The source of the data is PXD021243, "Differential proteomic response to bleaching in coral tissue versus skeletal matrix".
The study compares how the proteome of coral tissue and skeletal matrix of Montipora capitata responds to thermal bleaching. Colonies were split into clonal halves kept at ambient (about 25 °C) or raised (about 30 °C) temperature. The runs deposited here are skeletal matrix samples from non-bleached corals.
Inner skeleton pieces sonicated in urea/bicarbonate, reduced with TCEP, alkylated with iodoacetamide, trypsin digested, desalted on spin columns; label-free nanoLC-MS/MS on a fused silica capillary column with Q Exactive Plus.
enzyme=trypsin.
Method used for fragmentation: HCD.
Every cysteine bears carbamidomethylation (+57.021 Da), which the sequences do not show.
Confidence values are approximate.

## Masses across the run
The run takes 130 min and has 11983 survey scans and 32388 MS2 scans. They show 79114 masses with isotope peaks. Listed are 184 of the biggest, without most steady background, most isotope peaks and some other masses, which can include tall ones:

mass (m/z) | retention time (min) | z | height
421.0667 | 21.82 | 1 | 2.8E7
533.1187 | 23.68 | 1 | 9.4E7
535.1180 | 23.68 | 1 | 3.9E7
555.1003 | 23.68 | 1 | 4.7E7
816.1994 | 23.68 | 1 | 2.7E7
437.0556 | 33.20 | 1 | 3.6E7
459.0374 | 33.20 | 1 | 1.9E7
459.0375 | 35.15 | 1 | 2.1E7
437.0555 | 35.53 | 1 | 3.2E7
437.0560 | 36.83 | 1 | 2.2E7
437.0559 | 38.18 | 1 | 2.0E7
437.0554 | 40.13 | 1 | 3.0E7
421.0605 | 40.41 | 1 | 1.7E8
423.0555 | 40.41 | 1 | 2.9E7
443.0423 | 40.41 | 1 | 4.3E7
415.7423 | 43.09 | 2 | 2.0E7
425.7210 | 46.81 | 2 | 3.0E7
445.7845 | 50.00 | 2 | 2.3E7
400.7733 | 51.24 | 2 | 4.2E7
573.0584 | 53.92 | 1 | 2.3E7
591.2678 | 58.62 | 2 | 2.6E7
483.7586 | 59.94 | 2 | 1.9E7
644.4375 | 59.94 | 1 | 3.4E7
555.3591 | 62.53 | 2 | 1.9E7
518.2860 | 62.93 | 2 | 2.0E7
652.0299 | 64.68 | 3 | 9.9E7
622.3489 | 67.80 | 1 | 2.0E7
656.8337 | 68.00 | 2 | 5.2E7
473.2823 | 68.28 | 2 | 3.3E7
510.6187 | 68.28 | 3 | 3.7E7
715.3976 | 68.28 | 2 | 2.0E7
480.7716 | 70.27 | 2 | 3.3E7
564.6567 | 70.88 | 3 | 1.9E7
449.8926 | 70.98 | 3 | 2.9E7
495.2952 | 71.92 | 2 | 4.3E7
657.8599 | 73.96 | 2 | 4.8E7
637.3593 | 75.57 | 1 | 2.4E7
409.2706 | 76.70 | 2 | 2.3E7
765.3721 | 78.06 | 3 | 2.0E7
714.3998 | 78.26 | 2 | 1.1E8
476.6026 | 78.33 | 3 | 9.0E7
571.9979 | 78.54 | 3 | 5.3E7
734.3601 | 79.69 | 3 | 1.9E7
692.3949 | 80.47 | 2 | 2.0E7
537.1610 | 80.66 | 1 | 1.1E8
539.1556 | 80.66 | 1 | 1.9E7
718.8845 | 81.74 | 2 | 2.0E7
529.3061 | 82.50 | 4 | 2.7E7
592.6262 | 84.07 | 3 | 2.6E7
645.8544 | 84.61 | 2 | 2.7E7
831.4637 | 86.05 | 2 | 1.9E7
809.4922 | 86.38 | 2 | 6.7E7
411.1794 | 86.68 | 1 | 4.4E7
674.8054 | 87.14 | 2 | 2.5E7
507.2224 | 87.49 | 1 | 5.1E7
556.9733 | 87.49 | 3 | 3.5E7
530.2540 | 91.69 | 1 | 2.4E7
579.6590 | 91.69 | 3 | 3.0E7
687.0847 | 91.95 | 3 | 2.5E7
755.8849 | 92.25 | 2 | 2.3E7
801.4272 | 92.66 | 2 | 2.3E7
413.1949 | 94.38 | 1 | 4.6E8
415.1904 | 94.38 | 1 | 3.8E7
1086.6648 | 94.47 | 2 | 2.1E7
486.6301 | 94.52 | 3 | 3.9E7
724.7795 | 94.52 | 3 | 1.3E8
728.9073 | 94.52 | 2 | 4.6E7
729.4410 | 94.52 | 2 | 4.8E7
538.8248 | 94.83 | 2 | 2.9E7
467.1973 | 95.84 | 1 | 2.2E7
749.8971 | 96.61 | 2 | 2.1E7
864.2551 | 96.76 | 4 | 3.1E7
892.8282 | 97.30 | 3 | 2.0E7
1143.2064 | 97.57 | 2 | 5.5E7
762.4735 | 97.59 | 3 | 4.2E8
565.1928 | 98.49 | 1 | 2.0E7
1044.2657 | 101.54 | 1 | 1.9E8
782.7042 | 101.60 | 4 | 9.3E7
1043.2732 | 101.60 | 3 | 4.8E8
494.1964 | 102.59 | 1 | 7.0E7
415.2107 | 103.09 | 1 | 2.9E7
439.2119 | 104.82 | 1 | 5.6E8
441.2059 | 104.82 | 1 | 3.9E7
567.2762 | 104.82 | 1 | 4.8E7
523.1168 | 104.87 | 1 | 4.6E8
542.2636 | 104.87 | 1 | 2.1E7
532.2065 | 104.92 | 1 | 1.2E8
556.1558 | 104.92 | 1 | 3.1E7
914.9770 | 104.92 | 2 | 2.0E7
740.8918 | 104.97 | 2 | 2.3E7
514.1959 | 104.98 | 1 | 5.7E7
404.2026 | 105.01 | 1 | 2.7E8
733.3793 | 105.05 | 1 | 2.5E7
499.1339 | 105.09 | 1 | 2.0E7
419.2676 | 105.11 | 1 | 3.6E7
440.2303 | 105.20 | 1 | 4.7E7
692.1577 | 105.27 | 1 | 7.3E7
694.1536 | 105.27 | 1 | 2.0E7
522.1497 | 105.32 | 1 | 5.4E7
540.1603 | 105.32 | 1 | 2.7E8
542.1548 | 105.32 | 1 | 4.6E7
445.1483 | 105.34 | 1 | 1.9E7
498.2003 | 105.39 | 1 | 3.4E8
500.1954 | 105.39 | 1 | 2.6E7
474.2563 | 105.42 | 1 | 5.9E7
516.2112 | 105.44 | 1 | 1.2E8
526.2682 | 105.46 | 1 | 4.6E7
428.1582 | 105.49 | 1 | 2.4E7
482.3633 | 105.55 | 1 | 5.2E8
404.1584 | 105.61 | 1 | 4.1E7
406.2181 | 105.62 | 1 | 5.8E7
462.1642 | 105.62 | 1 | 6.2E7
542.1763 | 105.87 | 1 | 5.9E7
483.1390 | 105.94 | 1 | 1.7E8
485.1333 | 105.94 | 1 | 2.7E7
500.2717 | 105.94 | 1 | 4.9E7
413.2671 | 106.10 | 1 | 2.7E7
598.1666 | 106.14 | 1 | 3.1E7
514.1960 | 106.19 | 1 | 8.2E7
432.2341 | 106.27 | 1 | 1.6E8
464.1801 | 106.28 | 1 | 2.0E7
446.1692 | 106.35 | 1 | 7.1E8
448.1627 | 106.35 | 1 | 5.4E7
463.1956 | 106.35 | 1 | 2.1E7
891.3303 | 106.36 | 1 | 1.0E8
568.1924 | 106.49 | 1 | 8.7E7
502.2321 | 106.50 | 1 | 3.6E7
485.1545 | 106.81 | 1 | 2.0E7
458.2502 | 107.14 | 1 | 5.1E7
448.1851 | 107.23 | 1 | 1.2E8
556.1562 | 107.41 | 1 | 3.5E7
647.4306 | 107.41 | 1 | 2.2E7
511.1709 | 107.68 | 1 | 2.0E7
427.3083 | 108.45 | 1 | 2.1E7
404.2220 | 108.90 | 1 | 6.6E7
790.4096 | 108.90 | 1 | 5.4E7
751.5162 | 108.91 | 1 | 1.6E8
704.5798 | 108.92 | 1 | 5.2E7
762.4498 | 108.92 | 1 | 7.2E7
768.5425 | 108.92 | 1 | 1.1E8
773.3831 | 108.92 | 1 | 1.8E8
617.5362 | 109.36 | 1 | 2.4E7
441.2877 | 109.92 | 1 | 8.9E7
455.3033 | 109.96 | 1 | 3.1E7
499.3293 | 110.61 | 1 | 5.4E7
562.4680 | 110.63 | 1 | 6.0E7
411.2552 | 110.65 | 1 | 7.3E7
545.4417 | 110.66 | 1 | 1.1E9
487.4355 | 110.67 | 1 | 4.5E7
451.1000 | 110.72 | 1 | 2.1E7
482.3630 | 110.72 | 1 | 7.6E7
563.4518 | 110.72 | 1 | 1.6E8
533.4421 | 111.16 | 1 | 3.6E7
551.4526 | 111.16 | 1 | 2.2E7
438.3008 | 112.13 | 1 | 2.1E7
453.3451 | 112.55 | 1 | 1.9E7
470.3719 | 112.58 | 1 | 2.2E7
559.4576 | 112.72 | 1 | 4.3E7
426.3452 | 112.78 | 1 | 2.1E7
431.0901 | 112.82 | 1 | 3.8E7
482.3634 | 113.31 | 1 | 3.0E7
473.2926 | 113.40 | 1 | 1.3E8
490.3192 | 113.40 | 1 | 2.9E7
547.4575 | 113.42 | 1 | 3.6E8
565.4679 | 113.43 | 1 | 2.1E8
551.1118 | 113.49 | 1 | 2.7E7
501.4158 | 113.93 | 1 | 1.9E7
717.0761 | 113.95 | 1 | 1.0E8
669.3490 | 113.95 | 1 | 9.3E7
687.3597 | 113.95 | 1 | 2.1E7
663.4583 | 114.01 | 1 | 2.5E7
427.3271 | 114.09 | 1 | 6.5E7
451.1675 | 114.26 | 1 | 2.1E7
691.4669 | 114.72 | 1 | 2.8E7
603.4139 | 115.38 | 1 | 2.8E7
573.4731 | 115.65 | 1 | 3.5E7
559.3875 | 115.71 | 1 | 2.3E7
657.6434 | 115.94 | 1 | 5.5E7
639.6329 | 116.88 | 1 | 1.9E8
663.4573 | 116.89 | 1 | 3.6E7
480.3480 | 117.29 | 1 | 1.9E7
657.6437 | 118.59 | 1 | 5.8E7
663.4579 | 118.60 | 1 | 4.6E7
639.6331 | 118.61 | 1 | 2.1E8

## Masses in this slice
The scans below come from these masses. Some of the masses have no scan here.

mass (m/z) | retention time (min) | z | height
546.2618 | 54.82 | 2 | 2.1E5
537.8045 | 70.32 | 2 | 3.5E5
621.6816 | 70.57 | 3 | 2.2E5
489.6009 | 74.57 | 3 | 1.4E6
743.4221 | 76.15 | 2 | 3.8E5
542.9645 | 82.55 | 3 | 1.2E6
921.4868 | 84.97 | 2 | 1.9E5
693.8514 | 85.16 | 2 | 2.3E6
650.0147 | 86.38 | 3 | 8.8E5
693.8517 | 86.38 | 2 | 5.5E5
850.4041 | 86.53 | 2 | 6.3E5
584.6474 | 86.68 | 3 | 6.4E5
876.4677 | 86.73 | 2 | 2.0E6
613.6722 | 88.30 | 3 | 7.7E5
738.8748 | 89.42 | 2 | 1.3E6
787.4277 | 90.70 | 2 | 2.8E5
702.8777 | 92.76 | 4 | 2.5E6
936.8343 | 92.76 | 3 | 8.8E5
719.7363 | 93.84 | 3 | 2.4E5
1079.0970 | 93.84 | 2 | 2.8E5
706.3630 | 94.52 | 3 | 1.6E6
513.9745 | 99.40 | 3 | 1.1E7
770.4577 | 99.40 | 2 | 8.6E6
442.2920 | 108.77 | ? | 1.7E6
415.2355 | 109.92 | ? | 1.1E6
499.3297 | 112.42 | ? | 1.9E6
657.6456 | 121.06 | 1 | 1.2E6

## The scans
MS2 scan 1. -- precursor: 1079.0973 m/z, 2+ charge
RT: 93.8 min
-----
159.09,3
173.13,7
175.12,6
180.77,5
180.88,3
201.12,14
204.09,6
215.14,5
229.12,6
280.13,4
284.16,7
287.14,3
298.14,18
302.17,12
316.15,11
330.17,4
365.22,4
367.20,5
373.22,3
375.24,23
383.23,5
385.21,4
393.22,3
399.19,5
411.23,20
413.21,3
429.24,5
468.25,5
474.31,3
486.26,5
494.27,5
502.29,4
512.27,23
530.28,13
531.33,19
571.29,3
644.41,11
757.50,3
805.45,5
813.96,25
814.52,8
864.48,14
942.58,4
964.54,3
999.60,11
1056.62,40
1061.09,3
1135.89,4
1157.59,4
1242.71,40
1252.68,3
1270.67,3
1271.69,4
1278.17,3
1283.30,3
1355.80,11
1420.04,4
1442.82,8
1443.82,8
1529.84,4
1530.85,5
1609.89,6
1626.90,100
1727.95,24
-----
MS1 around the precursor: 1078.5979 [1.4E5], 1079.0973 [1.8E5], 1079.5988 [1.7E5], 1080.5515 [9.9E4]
Proposed sequence: EVSITPSSLWGGQGLLGVSIR with an M+1 precursor - confident, 99%
Fragment annotation: 159.09 (immonium W); 175.12 (y1); 201.12 (a2); 215.14 (int(IT)); 229.12 (b2); 284.16 (int(SIT-H2O)); 298.14 (b3-H2O); 302.17 (int(SIT)); 316.15 (b3); 375.24 (y3); 385.21 (int(PSSL)); 411.23 (b4-H2O); 429.24 (b4); 474.31 (y4); 502.29 (a5); 512.27 (b5-H2O); 530.28 (b5); 531.33 (y5); 571.29 (int(PSSLW)); 644.41 (y6); 757.50 (y7); 805.45 (y16-NH3++); 813.96 (y16++); 814.52 (y8); 864.48 (y17++); 942.58 (y9); 964.54 (y19++); 999.60 (y10); 1056.62 (y11); 1157.59 (b11); 1242.71 (y12); 1355.80 (y13); 1442.82 (y14); 1443.82 (y14 isotope); 1529.84 (y15); 1530.85 (y15 isotope); 1609.89 (y16-NH3); 1626.90 (y16); 1727.95 (y17)

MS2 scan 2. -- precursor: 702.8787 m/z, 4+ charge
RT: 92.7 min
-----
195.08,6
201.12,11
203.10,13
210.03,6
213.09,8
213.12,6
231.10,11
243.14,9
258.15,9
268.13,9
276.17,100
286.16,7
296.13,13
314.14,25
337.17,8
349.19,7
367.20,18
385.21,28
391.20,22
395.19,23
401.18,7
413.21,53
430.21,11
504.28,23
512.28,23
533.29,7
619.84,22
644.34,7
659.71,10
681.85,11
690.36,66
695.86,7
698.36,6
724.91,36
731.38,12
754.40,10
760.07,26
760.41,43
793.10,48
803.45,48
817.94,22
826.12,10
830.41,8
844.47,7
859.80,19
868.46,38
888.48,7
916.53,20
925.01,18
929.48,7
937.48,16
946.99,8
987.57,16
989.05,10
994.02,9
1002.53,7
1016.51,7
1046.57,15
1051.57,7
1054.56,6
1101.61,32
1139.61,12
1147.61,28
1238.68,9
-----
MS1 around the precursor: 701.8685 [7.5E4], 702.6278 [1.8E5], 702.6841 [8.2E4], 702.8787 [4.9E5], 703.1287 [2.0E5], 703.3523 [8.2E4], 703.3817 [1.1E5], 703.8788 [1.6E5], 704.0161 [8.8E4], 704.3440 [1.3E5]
Proposed sequence: ETTVVWDKLTGEPLHNAIIWLDTR with an M+1 precursor - confident, 99%
Fragment annotation: 201.12 (int(TV)); 203.10 (a2); 213.09 (b2-H2O); 231.10 (b2); 276.17 (y2); 286.16 (int(VW)); 314.14 (b3-H2O); 337.17 (y5-NH3++); 391.20 (y3); 401.18 (int(VWD)); 413.21 (b4-H2O); 430.21 (int(WDK)); 504.28 (y4); 512.28 (b5-H2O); 533.29 (int(PLHNA)); 619.84 (y10++); 659.71 (y17+++); 690.36 (y5); 724.91 (y12++); 760.07 (y19+++); 760.41 (y19+++ isotope); 793.10 (y20+++); 803.45 (y6); 817.94 (y14++); 826.12 (y21+++); 859.80 (y22+++); 868.46 (y15++); 916.53 (y7); 925.01 (y16++); 937.48 (b17-H2O++); 987.57 (y8); 989.05 (y17++); 994.02 (b18-H2O++); 1046.57 (y18++); 1054.56 (b9-H2O); 1101.61 (y9); 1139.61 (y19++); 1238.68 (y10)

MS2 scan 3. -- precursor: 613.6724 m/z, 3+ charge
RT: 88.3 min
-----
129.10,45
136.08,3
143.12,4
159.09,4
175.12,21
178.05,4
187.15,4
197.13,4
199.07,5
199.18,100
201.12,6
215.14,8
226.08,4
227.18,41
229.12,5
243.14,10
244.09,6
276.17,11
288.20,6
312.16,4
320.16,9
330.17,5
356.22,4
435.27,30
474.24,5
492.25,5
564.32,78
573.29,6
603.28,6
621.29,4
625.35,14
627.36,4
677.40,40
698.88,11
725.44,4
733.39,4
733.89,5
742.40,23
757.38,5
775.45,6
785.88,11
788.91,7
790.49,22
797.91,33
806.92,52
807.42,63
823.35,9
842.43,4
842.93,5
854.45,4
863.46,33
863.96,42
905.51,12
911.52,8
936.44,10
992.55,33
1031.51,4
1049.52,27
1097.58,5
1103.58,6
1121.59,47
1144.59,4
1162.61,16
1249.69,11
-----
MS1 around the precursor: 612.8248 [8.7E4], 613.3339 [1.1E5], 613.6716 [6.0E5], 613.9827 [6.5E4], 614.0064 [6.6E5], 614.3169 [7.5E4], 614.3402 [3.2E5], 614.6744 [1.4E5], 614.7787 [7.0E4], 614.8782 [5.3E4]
Proposed sequence: ENIDITLQWLIQHSK with an M+1 precursor - doubtful, 30% or none of these - leaning, 70%
Fragment annotation: 129.10 (y1-H2O); 159.09 (immonium W); 226.08 (b2-H2O); 244.09 (b2); 627.36 (y10++); 725.44 (y6); 911.52 (y7)

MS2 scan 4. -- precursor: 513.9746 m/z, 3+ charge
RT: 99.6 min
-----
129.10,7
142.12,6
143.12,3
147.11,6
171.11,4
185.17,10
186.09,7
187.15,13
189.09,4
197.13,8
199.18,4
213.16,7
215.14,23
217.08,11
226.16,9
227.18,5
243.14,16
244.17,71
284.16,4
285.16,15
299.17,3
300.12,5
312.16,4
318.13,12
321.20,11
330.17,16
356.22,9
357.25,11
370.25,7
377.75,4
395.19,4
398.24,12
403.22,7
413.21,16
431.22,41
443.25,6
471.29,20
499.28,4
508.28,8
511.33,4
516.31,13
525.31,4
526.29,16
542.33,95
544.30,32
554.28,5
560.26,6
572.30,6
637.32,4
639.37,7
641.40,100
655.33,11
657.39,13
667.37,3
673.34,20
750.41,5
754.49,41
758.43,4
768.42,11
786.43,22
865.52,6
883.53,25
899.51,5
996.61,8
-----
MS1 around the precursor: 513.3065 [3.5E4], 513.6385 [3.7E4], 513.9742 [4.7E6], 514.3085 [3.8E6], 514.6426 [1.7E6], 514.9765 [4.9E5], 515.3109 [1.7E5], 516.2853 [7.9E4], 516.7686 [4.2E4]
Proposed sequence: ITSEILEIVANLPK - confident, 99%
Fragment annotation: 129.10 (y1-H2O); 143.12 (int(VA-CO)); 147.11 (y1); 171.11 (int(VA)); 185.17 (int(IV-CO)); 186.09 (int(AN)); 187.15 (a2); 189.09 (int(TS)); 197.13 (b2-H2O); 199.18 (int(IL-CO)); 213.16 (int(IV)); 215.14 (b2); 217.08 (int(SE)); 226.16 (y2-H2O); 227.18 (int(IL)); 243.14 (int(EI)); 244.17 (y2); 284.16 (b3-H2O); 285.16 (int(VAN)); 299.17 (int(ANL)); 300.12 (int(TSE-H2O)); 312.16 (int(SEI-H2O)); 318.13 (int(TSE)); 321.20 (y6++); 330.17 (int(SEI)); 356.22 (int(EIL)); 357.25 (y3); 377.75 (y7++); 398.24 (int(IVAN)); 403.22 (a4); 413.21 (b4-H2O); 431.22 (b4); 443.25 (int(SEIL)); 471.29 (y4); 516.31 (a5); 525.31 (y5-NH3); 526.29 (b5-H2O); 542.33 (y5); 544.30 (b5); 639.37 (b6-H2O); 641.40 (y6); 657.39 (b6); 754.49 (y7); 758.43 (a7); 768.42 (b7-H2O); 786.43 (b7); 865.52 (y8-H2O); 883.53 (y8); 899.51 (b8); 996.61 (y9)

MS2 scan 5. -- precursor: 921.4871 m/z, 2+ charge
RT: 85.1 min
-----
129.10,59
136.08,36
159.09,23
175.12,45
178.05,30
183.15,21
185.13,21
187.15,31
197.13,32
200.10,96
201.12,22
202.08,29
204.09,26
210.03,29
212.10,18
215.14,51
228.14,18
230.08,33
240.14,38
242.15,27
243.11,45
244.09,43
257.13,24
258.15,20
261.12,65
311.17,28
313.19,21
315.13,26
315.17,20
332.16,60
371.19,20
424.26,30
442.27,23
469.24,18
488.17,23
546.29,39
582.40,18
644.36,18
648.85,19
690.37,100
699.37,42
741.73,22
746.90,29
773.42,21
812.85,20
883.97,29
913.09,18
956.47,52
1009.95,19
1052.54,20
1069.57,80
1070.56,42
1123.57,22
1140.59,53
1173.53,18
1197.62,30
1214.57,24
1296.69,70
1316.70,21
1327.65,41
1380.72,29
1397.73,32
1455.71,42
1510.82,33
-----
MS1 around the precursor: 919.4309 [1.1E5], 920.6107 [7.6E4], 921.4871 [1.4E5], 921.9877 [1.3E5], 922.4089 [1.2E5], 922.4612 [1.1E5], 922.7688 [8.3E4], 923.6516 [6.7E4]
Proposed sequence: NDEELNKLLAGVTIAQGG - confident, 99%
Fragment annotation: 185.13 (int(LA)); 187.15 (int(TI-CO)); 197.13 (int(TI-H2O)); 200.10 (int(AQ)); 201.12 (int(VT)); 202.08 (a2); 215.14 (int(TI)); 228.14 (int(LN)); 230.08 (b2); 240.14 (int(GVT-H2O)); 242.15 (int(LAG)); 243.11 (y3-H2O); 244.09 (y3-NH3); 257.13 (int(AQG)); 258.15 (int(GVT)); 261.12 (y3); 313.19 (int(IAQ)); 315.13 (y4-NH3); 332.16 (y4); 488.17 (b4); 546.29 (y6); 648.85 (b12++); 690.37 (b13-H2O++); 699.37 (b13++); 746.90 (b14-H2O++); 773.42 (y9); 883.97 (b17++); 956.47 (b8); 1052.54 (b9-NH3); 1069.57 (b9); 1123.57 (b10-NH3); 1140.59 (b10); 1197.62 (b11); 1296.69 (b12); 1380.72 (b13-NH3); 1397.73 (b13); 1510.82 (b14)

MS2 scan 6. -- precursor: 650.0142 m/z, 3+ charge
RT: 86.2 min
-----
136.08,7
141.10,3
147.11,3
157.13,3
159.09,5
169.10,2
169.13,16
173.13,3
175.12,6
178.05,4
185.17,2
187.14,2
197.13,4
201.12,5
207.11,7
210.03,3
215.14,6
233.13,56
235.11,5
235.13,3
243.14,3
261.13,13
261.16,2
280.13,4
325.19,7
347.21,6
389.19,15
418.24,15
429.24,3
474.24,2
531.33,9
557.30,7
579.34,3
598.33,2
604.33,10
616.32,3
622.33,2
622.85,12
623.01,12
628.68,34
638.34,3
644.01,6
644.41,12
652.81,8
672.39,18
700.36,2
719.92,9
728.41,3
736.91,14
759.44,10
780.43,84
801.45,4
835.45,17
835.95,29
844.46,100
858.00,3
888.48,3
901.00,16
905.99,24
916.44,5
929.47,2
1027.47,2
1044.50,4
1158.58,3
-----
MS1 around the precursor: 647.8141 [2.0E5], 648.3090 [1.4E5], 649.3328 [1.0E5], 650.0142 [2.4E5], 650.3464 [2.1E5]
Proposed sequence: M[+15.9949]LQSEVSRLEDLLAATR - confident, 99%
Fragment annotation: 175.12 (y1); 197.13 (b2-CH4SO); 215.14 (int(LE-CO)); 233.13 (a2); 243.14 (int(LE)); 261.13 (b2); 325.19 (b3-CH4SO); 347.21 (y3); 389.19 (b3); 418.24 (y4); 474.24 (b8++); 531.33 (y5); 579.34 (y10++); 622.85 (y11++); 628.68 (parent-CH4SO+++); 644.01 (parent-H2O+++); 644.41 (y6); 652.81 (b11++); 672.39 (y12++); 700.36 (b12-H2O++); 736.91 (y13++); 759.44 (y7); 780.43 (y14++); 835.45 (y15-H2O++); 835.95 (y15-NH3++); 844.46 (y15++); 888.48 (y8); 901.00 (y16++)

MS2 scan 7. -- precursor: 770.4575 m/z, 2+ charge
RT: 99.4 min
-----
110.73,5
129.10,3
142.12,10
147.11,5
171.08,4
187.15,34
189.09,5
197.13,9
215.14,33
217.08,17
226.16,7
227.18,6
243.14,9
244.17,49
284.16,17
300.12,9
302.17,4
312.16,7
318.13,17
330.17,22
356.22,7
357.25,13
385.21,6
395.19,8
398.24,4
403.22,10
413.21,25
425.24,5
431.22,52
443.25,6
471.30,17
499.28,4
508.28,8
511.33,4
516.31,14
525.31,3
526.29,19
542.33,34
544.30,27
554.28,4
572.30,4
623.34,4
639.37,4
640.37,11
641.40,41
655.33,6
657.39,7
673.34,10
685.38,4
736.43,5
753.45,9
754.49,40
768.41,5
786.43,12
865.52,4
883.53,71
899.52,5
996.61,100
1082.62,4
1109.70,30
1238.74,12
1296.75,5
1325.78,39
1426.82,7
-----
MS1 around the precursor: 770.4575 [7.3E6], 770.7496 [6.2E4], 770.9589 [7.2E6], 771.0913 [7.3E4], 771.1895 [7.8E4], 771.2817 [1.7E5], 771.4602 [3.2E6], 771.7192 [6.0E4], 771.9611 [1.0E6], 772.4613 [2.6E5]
Same neutral mass as scan 4, in a different charge state and at about the same time. Shared peaks include that scan's y2, y3, y4, y5, y6, y7, y8 and y9.
Proposed sequence: ITSEILEIVANLPK - confident, 99%
Fragment annotation: 129.10 (y1-H2O); 147.11 (y1); 171.08 (int(TS-H2O)); 187.15 (a2); 189.09 (int(TS)); 197.13 (b2-H2O); 215.14 (b2); 217.08 (int(SE)); 226.16 (y2-H2O); 227.18 (int(IL)); 243.14 (int(EI)); 244.17 (y2); 284.16 (b3-H2O); 300.12 (int(TSE-H2O)); 302.17 (b3); 312.16 (int(SEI-H2O)); 318.13 (int(TSE)); 330.17 (int(SEI)); 356.22 (int(EIL)); 357.25 (y3); 398.24 (int(IVAN)); 403.22 (a4); 413.21 (b4-H2O); 431.22 (b4); 443.25 (int(SEIL)); 471.30 (y4); 516.31 (a5); 525.31 (y5-NH3); 526.29 (b5-H2O); 542.33 (y5); 544.30 (b5); 639.37 (b6-H2O); 641.40 (y6); 657.39 (b6); 754.49 (y7); 768.41 (b7-H2O); 786.43 (b7); 865.52 (y8-H2O); 883.53 (y8); 899.52 (b8); 996.61 (y9); 1109.70 (y10); 1238.74 (y11); 1296.75 (b12); 1325.78 (y12); 1426.82 (y13)

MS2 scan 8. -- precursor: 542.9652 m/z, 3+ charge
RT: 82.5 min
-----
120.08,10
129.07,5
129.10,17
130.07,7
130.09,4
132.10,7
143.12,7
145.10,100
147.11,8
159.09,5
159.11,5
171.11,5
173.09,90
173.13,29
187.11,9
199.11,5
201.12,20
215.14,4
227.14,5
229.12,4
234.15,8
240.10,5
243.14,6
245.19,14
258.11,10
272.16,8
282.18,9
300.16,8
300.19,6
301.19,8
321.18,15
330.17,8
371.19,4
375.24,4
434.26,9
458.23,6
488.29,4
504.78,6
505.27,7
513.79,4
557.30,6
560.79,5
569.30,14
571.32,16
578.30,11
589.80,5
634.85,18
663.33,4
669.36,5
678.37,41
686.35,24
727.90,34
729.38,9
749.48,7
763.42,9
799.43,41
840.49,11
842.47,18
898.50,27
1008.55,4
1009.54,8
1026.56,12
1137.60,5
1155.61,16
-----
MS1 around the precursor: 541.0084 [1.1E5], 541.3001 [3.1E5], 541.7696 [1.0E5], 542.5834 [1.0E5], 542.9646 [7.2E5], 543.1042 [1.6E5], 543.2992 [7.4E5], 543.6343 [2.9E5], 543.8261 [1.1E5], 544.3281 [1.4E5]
Proposed sequence: TAVSLEQVLDHLSSK - confident, 99%
Fragment annotation: 129.10 (y1-H2O); 130.09 (y1-NH3); 143.12 (int(AV-CO)); 145.10 (a2); 147.11 (y1); 159.11 (int(VS-CO)); 171.11 (int(AV)); 173.09 (b2); 173.13 (int(SL-CO)); 187.11 (int(VS)); 201.12 (int(SL)); 215.14 (int(LE-CO)); 229.12 (int(LD)); 234.15 (y2); 240.10 (int(EQ-H2O)); 243.14 (int(LE)); 258.11 (int(EQ)); 272.16 (b3); 282.18 (int(VSL-H2O)); 300.19 (int(VSL)); 321.18 (y3); 330.17 (int(SLE)); 371.19 (int(LEQ)); 434.26 (y4); 458.23 (int(SLEQ)); 504.78 (y9-H2O++); 505.27 (y9-NH3++); 513.79 (y9++); 569.30 (y10-H2O++); 571.32 (y5); 578.30 (y10++); 634.85 (y11++); 669.36 (y12-H2O++); 678.37 (y12++); 686.35 (y6); 727.90 (y13++); 729.38 (b7); 763.42 (y14++); 799.43 (y7); 898.50 (y8); 1008.55 (y9-H2O); 1009.54 (y9-NH3); 1026.56 (y9); 1137.60 (y10-H2O); 1155.61 (y10)

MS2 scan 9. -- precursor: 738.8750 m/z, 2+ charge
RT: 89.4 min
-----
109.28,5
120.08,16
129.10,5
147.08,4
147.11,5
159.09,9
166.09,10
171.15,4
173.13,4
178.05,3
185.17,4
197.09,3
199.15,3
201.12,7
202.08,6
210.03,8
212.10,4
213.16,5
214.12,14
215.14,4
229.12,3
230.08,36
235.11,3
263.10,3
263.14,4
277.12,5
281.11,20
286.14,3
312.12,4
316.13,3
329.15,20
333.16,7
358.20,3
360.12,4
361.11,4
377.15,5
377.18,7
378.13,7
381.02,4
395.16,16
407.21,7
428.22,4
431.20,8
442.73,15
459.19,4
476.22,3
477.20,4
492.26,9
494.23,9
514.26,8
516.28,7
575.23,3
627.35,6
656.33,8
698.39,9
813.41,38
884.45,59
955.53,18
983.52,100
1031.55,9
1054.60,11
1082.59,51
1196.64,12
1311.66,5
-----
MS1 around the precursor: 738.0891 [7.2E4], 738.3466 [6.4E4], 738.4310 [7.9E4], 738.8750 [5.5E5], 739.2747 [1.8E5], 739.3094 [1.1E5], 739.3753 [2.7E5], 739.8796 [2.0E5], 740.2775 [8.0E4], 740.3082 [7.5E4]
Proposed sequence: RLEDLADAVVNDF - confident, 99%
Fragment annotation: 120.08 (immonium F); 166.09 (y1); 171.15 (int(VV-CO)); 199.15 (int(VV)); 201.12 (int(DL-CO)); 202.08 (int(ND-CO)); 214.12 (int(VN)); 229.12 (int(DL)); 230.08 (int(ND)); 263.10 (y2-H2O); 281.11 (y2); 286.14 (int(DAV)); 329.15 (int(VND)); 377.15 (y3-H2O); 378.13 (y3-NH3); 395.16 (y3); 407.21 (b7++); 428.22 (int(VVND)); 442.73 (b8++); 476.22 (y4-H2O); 477.20 (y4-NH3); 492.26 (b9++); 494.23 (y4); 514.26 (b4); 627.35 (b5); 656.33 (b12++); 698.39 (b6); 813.41 (b7); 884.45 (b8); 955.53 (a9); 983.52 (b9); 1054.60 (a10); 1082.59 (b10); 1196.64 (b11); 1311.66 (b12)

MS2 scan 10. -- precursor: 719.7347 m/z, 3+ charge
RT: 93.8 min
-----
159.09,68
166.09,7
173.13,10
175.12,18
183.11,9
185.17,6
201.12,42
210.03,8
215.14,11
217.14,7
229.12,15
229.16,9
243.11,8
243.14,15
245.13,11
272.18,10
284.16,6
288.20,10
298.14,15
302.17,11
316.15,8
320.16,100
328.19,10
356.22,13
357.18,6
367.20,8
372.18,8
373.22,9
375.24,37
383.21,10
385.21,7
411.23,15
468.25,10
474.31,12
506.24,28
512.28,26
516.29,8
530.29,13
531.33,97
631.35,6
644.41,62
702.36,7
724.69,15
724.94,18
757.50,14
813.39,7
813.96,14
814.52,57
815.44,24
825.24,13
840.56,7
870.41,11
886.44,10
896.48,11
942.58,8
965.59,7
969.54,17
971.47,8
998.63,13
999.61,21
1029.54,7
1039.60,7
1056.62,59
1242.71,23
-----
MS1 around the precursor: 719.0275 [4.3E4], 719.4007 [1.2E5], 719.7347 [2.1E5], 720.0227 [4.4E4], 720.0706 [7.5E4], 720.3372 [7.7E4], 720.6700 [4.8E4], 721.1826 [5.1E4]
Proposed sequence: EVSITPSSLWGGQGLLGVSIR with an M+1 precursor - confident, 99%
Fragment annotation: 159.09 (immonium W); 175.12 (y1); 201.12 (a2); 215.14 (int(IT)); 229.12 (b2); 243.11 (int(GGQ)); 284.16 (int(SIT-H2O)); 288.20 (y2); 298.14 (b3-H2O); 302.17 (int(SIT)); 316.15 (b3); 375.24 (y3); 385.21 (int(PSSL)); 411.23 (b4-H2O); 474.31 (y4); 512.28 (b5-H2O); 530.29 (b5); 531.33 (y5); 644.41 (y6); 757.50 (y7); 813.96 (y16++); 814.52 (y8); 896.48 (b9-H2O); 942.58 (y9); 999.61 (y10); 1039.60 (y11-NH3); 1056.62 (y11); 1242.71 (y12)

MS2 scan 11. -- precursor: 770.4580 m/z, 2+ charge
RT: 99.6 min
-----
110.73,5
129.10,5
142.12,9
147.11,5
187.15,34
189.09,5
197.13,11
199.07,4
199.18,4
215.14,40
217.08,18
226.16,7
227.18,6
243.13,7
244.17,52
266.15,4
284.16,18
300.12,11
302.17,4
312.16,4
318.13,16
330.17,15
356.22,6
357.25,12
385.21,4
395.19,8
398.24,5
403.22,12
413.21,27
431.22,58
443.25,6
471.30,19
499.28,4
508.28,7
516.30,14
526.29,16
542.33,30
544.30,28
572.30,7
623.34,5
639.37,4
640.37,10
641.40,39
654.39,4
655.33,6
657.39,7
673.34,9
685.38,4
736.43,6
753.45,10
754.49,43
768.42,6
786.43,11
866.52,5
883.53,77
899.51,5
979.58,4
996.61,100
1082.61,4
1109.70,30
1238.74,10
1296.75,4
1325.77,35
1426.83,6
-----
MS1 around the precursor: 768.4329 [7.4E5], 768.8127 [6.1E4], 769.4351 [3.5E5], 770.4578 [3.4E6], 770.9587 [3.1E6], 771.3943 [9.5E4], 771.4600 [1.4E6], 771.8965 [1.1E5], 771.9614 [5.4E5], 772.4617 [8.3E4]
The same neutral mass as scan 4, in a different charge state and at about the same time. Shared peaks include that scan's y2, y3, y4, y5, y6, y7, y8 and y9.
Proposed sequence: ITSEILEIVANLPK - confident, 99%
Fragment annotation: 129.10 (y1-H2O); 147.11 (y1); 187.15 (a2); 189.09 (int(TS)); 197.13 (b2-H2O); 199.07 (int(SE-H2O)); 199.18 (int(IL-CO)); 215.14 (b2); 217.08 (int(SE)); 226.16 (y2-H2O); 227.18 (int(IL)); 243.13 (int(EI)); 244.17 (y2); 284.16 (b3-H2O); 300.12 (int(TSE-H2O)); 302.17 (b3); 312.16 (int(SEI-H2O)); 318.13 (int(TSE)); 330.17 (int(SEI)); 356.22 (int(EIL)); 357.25 (y3); 398.24 (int(IVAN)); 403.22 (a4); 413.21 (b4-H2O); 431.22 (b4); 443.25 (int(SEIL)); 471.30 (y4); 516.30 (a5); 526.29 (b5-H2O); 542.33 (y5); 544.30 (b5); 639.37 (b6-H2O); 641.40 (y6); 654.39 (y12-H2O++); 657.39 (b6); 754.49 (y7); 768.42 (b7-H2O); 786.43 (b7); 883.53 (y8); 899.51 (b8); 979.58 (y9-NH3); 996.61 (y9); 1109.70 (y10); 1238.74 (y11); 1296.75 (b12); 1325.77 (y12); 1426.83 (y13)

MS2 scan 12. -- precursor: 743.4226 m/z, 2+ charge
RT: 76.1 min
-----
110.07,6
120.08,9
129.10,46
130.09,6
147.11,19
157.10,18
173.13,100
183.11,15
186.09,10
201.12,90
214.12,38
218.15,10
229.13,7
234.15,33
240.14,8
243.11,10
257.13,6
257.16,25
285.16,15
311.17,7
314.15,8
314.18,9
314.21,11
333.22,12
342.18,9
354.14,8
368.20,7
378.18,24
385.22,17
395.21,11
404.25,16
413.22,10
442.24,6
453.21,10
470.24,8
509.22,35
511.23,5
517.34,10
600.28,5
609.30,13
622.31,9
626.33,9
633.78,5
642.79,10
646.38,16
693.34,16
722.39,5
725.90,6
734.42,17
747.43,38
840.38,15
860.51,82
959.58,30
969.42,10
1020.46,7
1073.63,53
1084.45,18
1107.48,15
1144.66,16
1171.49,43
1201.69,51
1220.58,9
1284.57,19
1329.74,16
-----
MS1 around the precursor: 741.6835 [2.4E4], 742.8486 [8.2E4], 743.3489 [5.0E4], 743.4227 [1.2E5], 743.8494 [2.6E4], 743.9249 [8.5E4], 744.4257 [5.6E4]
Proposed sequence: GVGAGANVLTELAVSK - confident, 99%
Fragment annotation: 129.10 (a2); 130.09 (y1-NH3); 147.11 (y1); 157.10 (b2); 186.09 (int(AN)); 214.12 (b3); 234.15 (y2); 243.11 (int(GAN)); 257.13 (int(GAGA)); 257.16 (a4); 285.16 (b4); 314.15 (int(AGAN)); 314.18 (a5); 314.21 (int(VLT)); 333.22 (y3); 342.18 (b5); 385.22 (a6); 395.21 (b6-H2O); 404.25 (y4); 413.22 (b6); 517.34 (y5); 609.30 (b8-NH3); 626.33 (b8); 646.38 (y6); 722.39 (b9-NH3); 734.42 (parent-H2O++); 747.43 (y7); 860.51 (y8); 959.58 (y9); 1073.63 (y10); 1144.66 (y11); 1201.69 (y12); 1329.74 (y14)

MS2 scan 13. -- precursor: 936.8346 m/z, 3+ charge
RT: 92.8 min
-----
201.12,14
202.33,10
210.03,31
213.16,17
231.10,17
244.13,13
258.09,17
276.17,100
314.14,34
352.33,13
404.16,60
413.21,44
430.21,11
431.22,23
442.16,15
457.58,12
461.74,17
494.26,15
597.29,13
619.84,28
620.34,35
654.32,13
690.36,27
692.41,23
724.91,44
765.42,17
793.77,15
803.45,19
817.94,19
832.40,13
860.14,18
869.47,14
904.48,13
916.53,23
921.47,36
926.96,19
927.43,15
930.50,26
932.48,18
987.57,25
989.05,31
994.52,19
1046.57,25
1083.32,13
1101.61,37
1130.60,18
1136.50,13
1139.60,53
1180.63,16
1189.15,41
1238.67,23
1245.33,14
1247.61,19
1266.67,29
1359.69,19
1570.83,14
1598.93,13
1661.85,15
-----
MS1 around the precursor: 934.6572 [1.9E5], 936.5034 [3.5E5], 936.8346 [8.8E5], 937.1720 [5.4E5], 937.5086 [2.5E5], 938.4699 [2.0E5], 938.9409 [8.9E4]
Proposed sequence: ETTVVWDKLTGEPLHNAIIWLDTR with an M+1 precursor - confident, 99%
Fragment annotation: 201.12 (int(TV)); 231.10 (b2); 244.13 (y4-NH3++); 276.17 (y2); 314.14 (b3-H2O); 413.21 (b4-H2O); 430.21 (int(WDK)); 431.22 (b4); 619.84 (y10++); 620.34 (y10++ isotope); 690.36 (y5); 724.91 (y12++); 803.45 (y6); 817.94 (y14++); 916.53 (y7); 930.50 (parent-H2O+++); 987.57 (y8); 989.05 (y17++); 994.52 (b18-NH3++); 1046.57 (y18++); 1101.61 (y9); 1130.60 (y19-H2O++); 1139.60 (y19++); 1180.63 (y20-NH3++); 1189.15 (y20++); 1238.67 (y10); 1266.67 (b22++); 1359.69 (b12)

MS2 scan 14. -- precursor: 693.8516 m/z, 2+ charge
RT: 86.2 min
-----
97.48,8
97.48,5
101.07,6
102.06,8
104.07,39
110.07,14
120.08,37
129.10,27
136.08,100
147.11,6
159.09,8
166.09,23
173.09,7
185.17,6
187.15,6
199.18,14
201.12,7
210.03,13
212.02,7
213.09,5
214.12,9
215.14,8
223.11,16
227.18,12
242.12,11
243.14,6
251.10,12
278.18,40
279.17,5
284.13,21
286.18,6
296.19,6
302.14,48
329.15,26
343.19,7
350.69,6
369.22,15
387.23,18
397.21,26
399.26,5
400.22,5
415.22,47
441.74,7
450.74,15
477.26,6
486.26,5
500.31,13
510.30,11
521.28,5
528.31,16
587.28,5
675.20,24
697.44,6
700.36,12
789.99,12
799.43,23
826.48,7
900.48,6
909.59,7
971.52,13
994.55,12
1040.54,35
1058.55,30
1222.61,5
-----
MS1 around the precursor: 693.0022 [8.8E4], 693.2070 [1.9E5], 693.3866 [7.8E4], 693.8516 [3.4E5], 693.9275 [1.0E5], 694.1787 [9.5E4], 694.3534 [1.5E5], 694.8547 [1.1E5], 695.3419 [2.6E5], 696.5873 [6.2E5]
Proposed sequence: RWPM[+15.9949]LVTASYF - confident, 98%
Fragment annotation: 120.08 (immonium F); 136.08 (immonium Y); 159.09 (immonium W); 166.09 (y1); 329.15 (y2); 343.19 (b2); 350.69 (b5++); 400.22 (b6++); 441.74 (b7-H2O++); 450.74 (b7++); 477.26 (b8-H2O++); 486.26 (b8++); 587.28 (b4); 700.36 (b5); 799.43 (b6); 900.48 (b7); 971.52 (b8); 994.55 (b9-CH4SO); 1040.54 (b9-H2O); 1058.55 (b9)

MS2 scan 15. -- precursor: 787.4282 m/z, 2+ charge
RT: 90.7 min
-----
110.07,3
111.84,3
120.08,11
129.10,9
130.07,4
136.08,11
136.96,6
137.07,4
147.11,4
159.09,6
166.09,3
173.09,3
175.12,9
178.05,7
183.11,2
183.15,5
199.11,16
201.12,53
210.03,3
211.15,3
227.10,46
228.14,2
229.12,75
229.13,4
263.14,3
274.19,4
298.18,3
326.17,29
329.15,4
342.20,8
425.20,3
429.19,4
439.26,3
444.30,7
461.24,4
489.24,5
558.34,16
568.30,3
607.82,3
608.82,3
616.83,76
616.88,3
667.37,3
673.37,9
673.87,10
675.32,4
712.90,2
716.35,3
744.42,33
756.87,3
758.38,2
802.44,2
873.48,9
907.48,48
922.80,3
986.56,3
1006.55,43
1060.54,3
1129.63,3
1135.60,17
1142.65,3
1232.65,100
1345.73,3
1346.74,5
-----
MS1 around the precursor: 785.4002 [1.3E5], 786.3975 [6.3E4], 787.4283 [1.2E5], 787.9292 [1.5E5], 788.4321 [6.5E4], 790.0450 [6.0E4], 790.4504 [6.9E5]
Proposed sequence: DILPEVYWNGLVR - confident, 99%
Fragment annotation: 136.08 (immonium Y); 159.09 (immonium W); 175.12 (y1); 183.15 (int(LP-CO)); 199.11 (int(PE-CO)); 201.12 (a2); 211.15 (int(LP)); 227.10 (int(PE)); 229.12 (b2); 263.14 (int(VY)); 274.19 (y2); 326.17 (int(PEV)); 342.20 (b3); 439.26 (b4); 444.30 (y4); 489.24 (int(PEVY)); 558.34 (y5); 568.30 (b5); 607.82 (y10-H2O++); 616.83 (y10++); 667.37 (b6); 673.37 (y11++); 673.87 (y11++ isotope); 675.32 (int(PEVYW)); 744.42 (y6); 907.48 (y7); 1006.55 (y8); 1135.60 (y9); 1232.65 (y10); 1345.73 (y11)

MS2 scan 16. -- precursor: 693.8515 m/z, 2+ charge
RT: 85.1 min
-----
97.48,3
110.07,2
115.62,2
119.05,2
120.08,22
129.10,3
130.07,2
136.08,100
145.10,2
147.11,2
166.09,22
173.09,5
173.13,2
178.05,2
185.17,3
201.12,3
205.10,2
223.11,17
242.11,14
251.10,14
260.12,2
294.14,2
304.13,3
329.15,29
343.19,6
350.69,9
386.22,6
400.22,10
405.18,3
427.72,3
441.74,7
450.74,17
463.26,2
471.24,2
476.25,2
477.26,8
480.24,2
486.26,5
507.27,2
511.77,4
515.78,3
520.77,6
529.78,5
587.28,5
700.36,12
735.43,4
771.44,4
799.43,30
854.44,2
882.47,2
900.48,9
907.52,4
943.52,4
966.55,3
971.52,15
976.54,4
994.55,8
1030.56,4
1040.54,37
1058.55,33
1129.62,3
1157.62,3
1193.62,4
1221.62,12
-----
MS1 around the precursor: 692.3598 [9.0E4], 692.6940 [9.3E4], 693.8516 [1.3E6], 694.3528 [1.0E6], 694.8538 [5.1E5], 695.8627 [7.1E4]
Same precursor as scan 14. The peaks in common include that scan's b6++, b7, b7++, b8, b8++, b9, y1 and y2.
Proposed sequence: RWPM[+15.9949]LVTASYF - confident, 98%
Fragment annotation: 120.08 (immonium F); 136.08 (immonium Y); 145.10 (int(TA-CO)); 166.09 (y1); 173.09 (int(TA)); 173.13 (int(VT-CO)); 201.12 (int(VT)); 223.11 (int(SY-CO)); 242.11 (int(TAS-H2O)); 251.10 (int(SY)); 260.12 (int(TAS)); 329.15 (y2); 343.19 (b2); 350.69 (b5++); 400.22 (b6++); 441.74 (b7-H2O++); 450.74 (b7++); 477.26 (b8-H2O++); 486.26 (b8++); 520.77 (b9-H2O++); 529.78 (b9++); 587.28 (b4); 700.36 (b5); 735.43 (b6-CH4SO); 771.44 (a6); 799.43 (b6); 882.47 (b7-H2O); 900.48 (b7); 907.52 (b8-CH4SO); 943.52 (a8); 971.52 (b8); 994.55 (b9-CH4SO); 1030.56 (a9); 1040.54 (b9-H2O); 1058.55 (b9); 1157.62 (b10-CH4SO); 1193.62 (a10); 1221.62 (b10)

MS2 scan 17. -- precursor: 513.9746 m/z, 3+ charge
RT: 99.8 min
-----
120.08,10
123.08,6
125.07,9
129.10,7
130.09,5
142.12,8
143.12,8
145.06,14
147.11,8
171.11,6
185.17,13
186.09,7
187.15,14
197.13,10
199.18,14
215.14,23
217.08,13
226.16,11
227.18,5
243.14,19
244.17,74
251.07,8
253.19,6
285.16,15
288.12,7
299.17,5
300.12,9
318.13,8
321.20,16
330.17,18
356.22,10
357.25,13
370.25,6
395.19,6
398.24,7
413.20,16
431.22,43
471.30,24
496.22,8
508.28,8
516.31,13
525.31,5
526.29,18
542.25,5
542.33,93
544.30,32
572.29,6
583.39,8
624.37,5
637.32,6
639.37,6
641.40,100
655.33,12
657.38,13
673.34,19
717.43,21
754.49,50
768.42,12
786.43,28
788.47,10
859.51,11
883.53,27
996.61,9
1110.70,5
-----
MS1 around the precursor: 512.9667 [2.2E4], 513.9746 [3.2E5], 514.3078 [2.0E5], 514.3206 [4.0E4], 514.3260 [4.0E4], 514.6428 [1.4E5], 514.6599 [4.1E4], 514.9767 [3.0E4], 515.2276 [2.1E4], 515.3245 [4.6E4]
Same precursor as scan 4 and at about the same time. Shared peaks include scan 4's y3, y4, y5, y6, y6++, y7, y8 and y9.
Proposed sequence: ITSEILEIVANLPK - confident, 99%
Fragment annotation: 129.10 (y1-H2O); 130.09 (y1-NH3); 143.12 (int(VA-CO)); 147.11 (y1); 171.11 (int(VA)); 186.09 (int(AN)); 187.15 (a2); 197.13 (b2-H2O); 199.18 (int(IL-CO)); 215.14 (b2); 217.08 (int(SE)); 226.16 (y2-H2O); 227.18 (int(IL)); 243.14 (int(EI)); 244.17 (y2); 285.16 (int(VAN)); 299.17 (int(ANL)); 300.12 (int(TSE-H2O)); 318.13 (int(TSE)); 321.20 (y6++); 330.17 (int(SEI)); 356.22 (int(EIL)); 357.25 (y3); 398.24 (int(IVAN)); 413.20 (b4-H2O); 431.22 (b4); 471.30 (y4); 516.31 (a5); 525.31 (y5-NH3); 526.29 (b5-H2O); 542.33 (y5); 544.30 (b5); 624.37 (y6-NH3); 639.37 (b6-H2O); 641.40 (y6); 657.38 (b6); 754.49 (y7); 768.42 (b7-H2O); 786.43 (b7); 883.53 (y8); 996.61 (y9)

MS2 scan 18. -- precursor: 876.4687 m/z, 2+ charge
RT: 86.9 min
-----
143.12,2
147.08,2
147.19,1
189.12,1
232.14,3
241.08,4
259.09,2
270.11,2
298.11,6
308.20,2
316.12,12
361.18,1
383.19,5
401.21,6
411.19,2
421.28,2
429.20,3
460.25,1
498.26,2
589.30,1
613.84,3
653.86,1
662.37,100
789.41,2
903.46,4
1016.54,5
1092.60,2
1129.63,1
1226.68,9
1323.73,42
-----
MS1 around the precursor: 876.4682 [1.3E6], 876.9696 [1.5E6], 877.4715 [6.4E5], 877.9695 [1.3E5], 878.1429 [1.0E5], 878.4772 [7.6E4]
Proposed sequence: EEGLPPILNSLEVEGR - confident, 99%
Fragment annotation: 232.14 (y2); 241.08 (b2-H2O); 259.09 (b2); 298.11 (b3-H2O); 308.20 (int(LPP)); 316.12 (b3); 361.18 (y3); 401.21 (a4); 411.19 (b4-H2O); 421.28 (int(LPPI)); 429.20 (b4); 460.25 (y4); 589.30 (y5); 613.84 (y11++); 653.86 (y12-NH3++); 662.37 (y12++); 789.41 (y7); 903.46 (y8); 1016.54 (y9); 1129.63 (y10); 1226.68 (y11); 1323.73 (y12)

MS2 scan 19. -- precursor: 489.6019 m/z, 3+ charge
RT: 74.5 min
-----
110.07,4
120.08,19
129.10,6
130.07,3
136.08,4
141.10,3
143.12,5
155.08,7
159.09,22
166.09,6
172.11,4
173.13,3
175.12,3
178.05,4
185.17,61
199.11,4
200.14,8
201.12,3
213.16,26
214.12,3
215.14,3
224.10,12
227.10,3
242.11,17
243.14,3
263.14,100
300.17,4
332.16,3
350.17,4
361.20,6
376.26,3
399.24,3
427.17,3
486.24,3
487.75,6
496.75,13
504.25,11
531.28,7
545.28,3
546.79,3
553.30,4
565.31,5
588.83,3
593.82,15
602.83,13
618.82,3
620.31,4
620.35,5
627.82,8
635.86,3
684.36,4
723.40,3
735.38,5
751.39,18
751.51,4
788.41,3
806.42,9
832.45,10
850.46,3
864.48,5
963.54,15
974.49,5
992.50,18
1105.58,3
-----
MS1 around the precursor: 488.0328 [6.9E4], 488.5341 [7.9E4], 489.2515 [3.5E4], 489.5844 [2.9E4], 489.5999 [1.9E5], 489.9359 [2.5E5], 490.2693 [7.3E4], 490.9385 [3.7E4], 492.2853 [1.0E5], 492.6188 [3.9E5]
Proposed sequence: VLWADKHIPGSPF - confident, 99%
Fragment annotation: 110.07 (immonium H); 120.08 (immonium F); 155.08 (int(PG)); 159.09 (immonium W); 166.09 (y1); 185.17 (a2); 213.16 (b2); 224.10 (int(PGS-H2O)); 242.11 (int(PGS)); 263.14 (y2); 300.17 (int(LW)); 332.16 (y3-H2O); 350.17 (y3); 399.24 (b3); 486.24 (y5-H2O); 504.25 (y5); 593.82 (b11-H2O++); 602.83 (b11++); 618.82 (y11-H2O++); 627.82 (y11++); 684.36 (y12++); 832.45 (b7-H2O); 850.46 (b7); 864.48 (y8-H2O); 963.54 (b8)

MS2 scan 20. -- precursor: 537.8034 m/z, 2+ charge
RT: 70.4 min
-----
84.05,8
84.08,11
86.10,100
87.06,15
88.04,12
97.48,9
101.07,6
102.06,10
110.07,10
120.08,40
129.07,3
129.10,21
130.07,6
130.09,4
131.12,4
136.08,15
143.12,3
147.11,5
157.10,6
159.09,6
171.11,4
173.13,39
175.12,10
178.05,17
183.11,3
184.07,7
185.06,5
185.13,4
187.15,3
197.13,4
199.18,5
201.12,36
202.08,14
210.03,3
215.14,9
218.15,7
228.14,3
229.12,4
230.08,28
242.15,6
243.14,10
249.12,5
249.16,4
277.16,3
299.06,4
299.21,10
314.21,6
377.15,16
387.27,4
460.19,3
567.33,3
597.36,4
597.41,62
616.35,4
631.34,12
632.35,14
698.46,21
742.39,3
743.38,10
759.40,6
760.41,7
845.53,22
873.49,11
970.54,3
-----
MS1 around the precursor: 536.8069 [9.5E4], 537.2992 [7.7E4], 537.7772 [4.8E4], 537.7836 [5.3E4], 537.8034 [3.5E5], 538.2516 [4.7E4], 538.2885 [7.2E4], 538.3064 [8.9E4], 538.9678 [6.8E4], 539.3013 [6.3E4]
Proposed sequence: NDFTPILVR - confident, 98%
Fragment annotation: 86.10 (immonium L/I); 87.06 (a1); 88.04 (immonium D); 120.08 (immonium F); 175.12 (y1); 202.08 (a2); 230.08 (b2); 249.12 (int(FT)); 299.21 (y5++); 377.15 (b3); 387.27 (y3); 460.19 (b4-H2O); 597.41 (y5); 698.46 (y6); 845.53 (y7)

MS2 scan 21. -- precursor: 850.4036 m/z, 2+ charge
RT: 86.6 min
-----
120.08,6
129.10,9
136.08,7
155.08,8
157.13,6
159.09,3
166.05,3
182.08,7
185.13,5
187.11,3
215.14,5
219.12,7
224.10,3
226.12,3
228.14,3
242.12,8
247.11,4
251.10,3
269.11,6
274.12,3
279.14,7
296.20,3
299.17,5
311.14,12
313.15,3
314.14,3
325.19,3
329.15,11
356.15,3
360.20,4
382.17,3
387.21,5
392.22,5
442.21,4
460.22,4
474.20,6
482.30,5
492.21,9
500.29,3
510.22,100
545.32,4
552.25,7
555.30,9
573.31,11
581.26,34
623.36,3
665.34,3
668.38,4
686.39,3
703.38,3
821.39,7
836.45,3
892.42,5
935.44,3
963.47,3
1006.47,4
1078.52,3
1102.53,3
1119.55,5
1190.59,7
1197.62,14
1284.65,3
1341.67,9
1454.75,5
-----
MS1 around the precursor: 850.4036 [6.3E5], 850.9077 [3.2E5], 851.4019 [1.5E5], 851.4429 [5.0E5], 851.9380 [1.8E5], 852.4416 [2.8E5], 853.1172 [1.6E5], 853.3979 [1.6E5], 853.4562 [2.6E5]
Proposed sequence: AINPESGFFGVAPGSSY - confident, 99%
Fragment annotation: 120.08 (immonium F); 136.08 (immonium Y); 155.08 (int(PG)); 157.13 (a2); 182.08 (y1); 185.13 (b2); 224.10 (int(PGS-H2O)); 226.12 (int(APG)); 228.14 (int(IN)); 242.12 (int(PGS)); 251.10 (y2-H2O); 269.11 (y2); 299.17 (b3); 313.15 (int(APGS)); 314.14 (int(PES)); 325.19 (int(INP)); 329.15 (int(PGSS)); 356.15 (y3); 492.21 (y5-H2O); 510.22 (y5); 581.26 (y6); 963.47 (b9); 1102.53 (b11-NH3); 1119.55 (b11); 1190.59 (b12)

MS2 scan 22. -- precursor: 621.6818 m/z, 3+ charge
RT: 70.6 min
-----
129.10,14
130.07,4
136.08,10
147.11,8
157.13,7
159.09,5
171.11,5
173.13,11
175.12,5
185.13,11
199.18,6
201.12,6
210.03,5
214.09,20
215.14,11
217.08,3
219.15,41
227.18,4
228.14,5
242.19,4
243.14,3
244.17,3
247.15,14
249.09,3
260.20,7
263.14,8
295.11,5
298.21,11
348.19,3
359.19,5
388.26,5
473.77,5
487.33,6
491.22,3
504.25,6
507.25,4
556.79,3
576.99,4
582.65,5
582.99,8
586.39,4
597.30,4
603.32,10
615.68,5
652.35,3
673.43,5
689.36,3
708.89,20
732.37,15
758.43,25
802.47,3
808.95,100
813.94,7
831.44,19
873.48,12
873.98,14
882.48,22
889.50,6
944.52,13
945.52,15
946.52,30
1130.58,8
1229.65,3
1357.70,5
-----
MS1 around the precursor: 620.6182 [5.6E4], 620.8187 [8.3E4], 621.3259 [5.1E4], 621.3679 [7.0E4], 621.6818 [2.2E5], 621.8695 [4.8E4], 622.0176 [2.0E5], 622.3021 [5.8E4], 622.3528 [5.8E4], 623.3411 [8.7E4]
Proposed sequence: VFTVLREESESVVQLK - confident, 99%
Fragment annotation: 129.10 (y1-H2O); 147.11 (y1); 173.13 (int(TV-CO)); 201.12 (int(TV)); 217.08 (int(ES)); 219.15 (a2); 228.14 (int(VQ)); 242.19 (y2-H2O); 244.17 (y4++); 247.15 (b2); 260.20 (y2); 348.19 (b3); 388.26 (y3); 487.33 (y4); 586.39 (y5); 615.68 (parent-H2O+++); 652.35 (y11++); 673.43 (y6); 708.89 (y12++); 758.43 (y13++); 802.47 (y7); 808.95 (y14++); 873.48 (y15-H2O++); 873.98 (y15-H2O++ isotope); 882.48 (y15++); 889.50 (y8)

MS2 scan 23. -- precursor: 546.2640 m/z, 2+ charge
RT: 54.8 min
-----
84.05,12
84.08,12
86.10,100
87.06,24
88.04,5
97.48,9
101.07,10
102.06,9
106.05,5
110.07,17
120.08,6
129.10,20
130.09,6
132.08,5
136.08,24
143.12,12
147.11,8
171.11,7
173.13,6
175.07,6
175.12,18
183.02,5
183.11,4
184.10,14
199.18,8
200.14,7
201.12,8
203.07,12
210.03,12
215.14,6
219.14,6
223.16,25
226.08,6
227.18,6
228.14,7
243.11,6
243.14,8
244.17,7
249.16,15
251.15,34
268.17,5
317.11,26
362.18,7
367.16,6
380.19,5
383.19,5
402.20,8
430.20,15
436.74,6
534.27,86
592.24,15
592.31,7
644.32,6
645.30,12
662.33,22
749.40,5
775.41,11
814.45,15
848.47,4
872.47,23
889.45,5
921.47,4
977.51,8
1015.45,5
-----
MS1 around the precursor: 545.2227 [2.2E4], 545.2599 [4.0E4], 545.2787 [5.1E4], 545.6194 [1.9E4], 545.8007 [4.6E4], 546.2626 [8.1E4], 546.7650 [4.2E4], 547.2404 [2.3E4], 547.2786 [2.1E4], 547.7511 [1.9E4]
Proposed sequence: SDNLQPFDR - confident, 99%
Fragment annotation: 84.05 (immonium Q-NH3); 86.10 (immonium L/I); 87.06 (immonium N); 88.04 (immonium D); 101.07 (immonium Q); 120.08 (immonium F); 175.07 (a2); 175.12 (y1); 203.07 (b2); 317.11 (b3); 402.20 (a4); 430.20 (b4); 534.27 (y4); 644.32 (y5-H2O); 645.30 (y5-NH3); 662.33 (y5); 775.41 (y6); 889.45 (y7)

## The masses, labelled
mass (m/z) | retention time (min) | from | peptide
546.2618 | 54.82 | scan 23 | SDNLQPFDR
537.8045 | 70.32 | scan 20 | NDFTPILVR
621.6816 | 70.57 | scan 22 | VFTVLREESESVVQLK
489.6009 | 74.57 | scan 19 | VLWADKHIPGSPF
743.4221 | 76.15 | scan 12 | GVGAGANVLTELAVSK
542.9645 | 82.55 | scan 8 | TAVSLEQVLDHLSSK
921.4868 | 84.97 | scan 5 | NDEELNKLLAGVTIAQGG
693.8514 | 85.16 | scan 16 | RWPM[+15.9949]LVTASYF
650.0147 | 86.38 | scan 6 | M[+15.9949]LQSEVSRLEDLLAATR
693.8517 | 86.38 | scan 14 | RWPM[+15.9949]LVTASYF
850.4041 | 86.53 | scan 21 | AINPESGFFGVAPGSSY
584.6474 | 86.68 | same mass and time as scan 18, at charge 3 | EEGLPPILNSLEVEGR
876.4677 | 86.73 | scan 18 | EEGLPPILNSLEVEGR
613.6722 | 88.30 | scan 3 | ENIDITLQWLIQHSK with an M+1 precursor (only a guess)
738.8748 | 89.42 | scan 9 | RLEDLADAVVNDF
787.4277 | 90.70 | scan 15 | DILPEVYWNGLVR
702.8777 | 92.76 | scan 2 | ETTVVWDKLTGEPLHNAIIWLDTR with an M+1 precursor
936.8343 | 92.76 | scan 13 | ETTVVWDKLTGEPLHNAIIWLDTR with an M+1 precursor
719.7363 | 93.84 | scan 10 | EVSITPSSLWGGQGLLGVSIR with an M+1 precursor
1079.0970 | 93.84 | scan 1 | EVSITPSSLWGGQGLLGVSIR with an M+1 precursor
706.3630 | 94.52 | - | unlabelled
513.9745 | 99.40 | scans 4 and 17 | ITSEILEIVANLPK
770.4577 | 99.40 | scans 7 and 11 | ITSEILEIVANLPK
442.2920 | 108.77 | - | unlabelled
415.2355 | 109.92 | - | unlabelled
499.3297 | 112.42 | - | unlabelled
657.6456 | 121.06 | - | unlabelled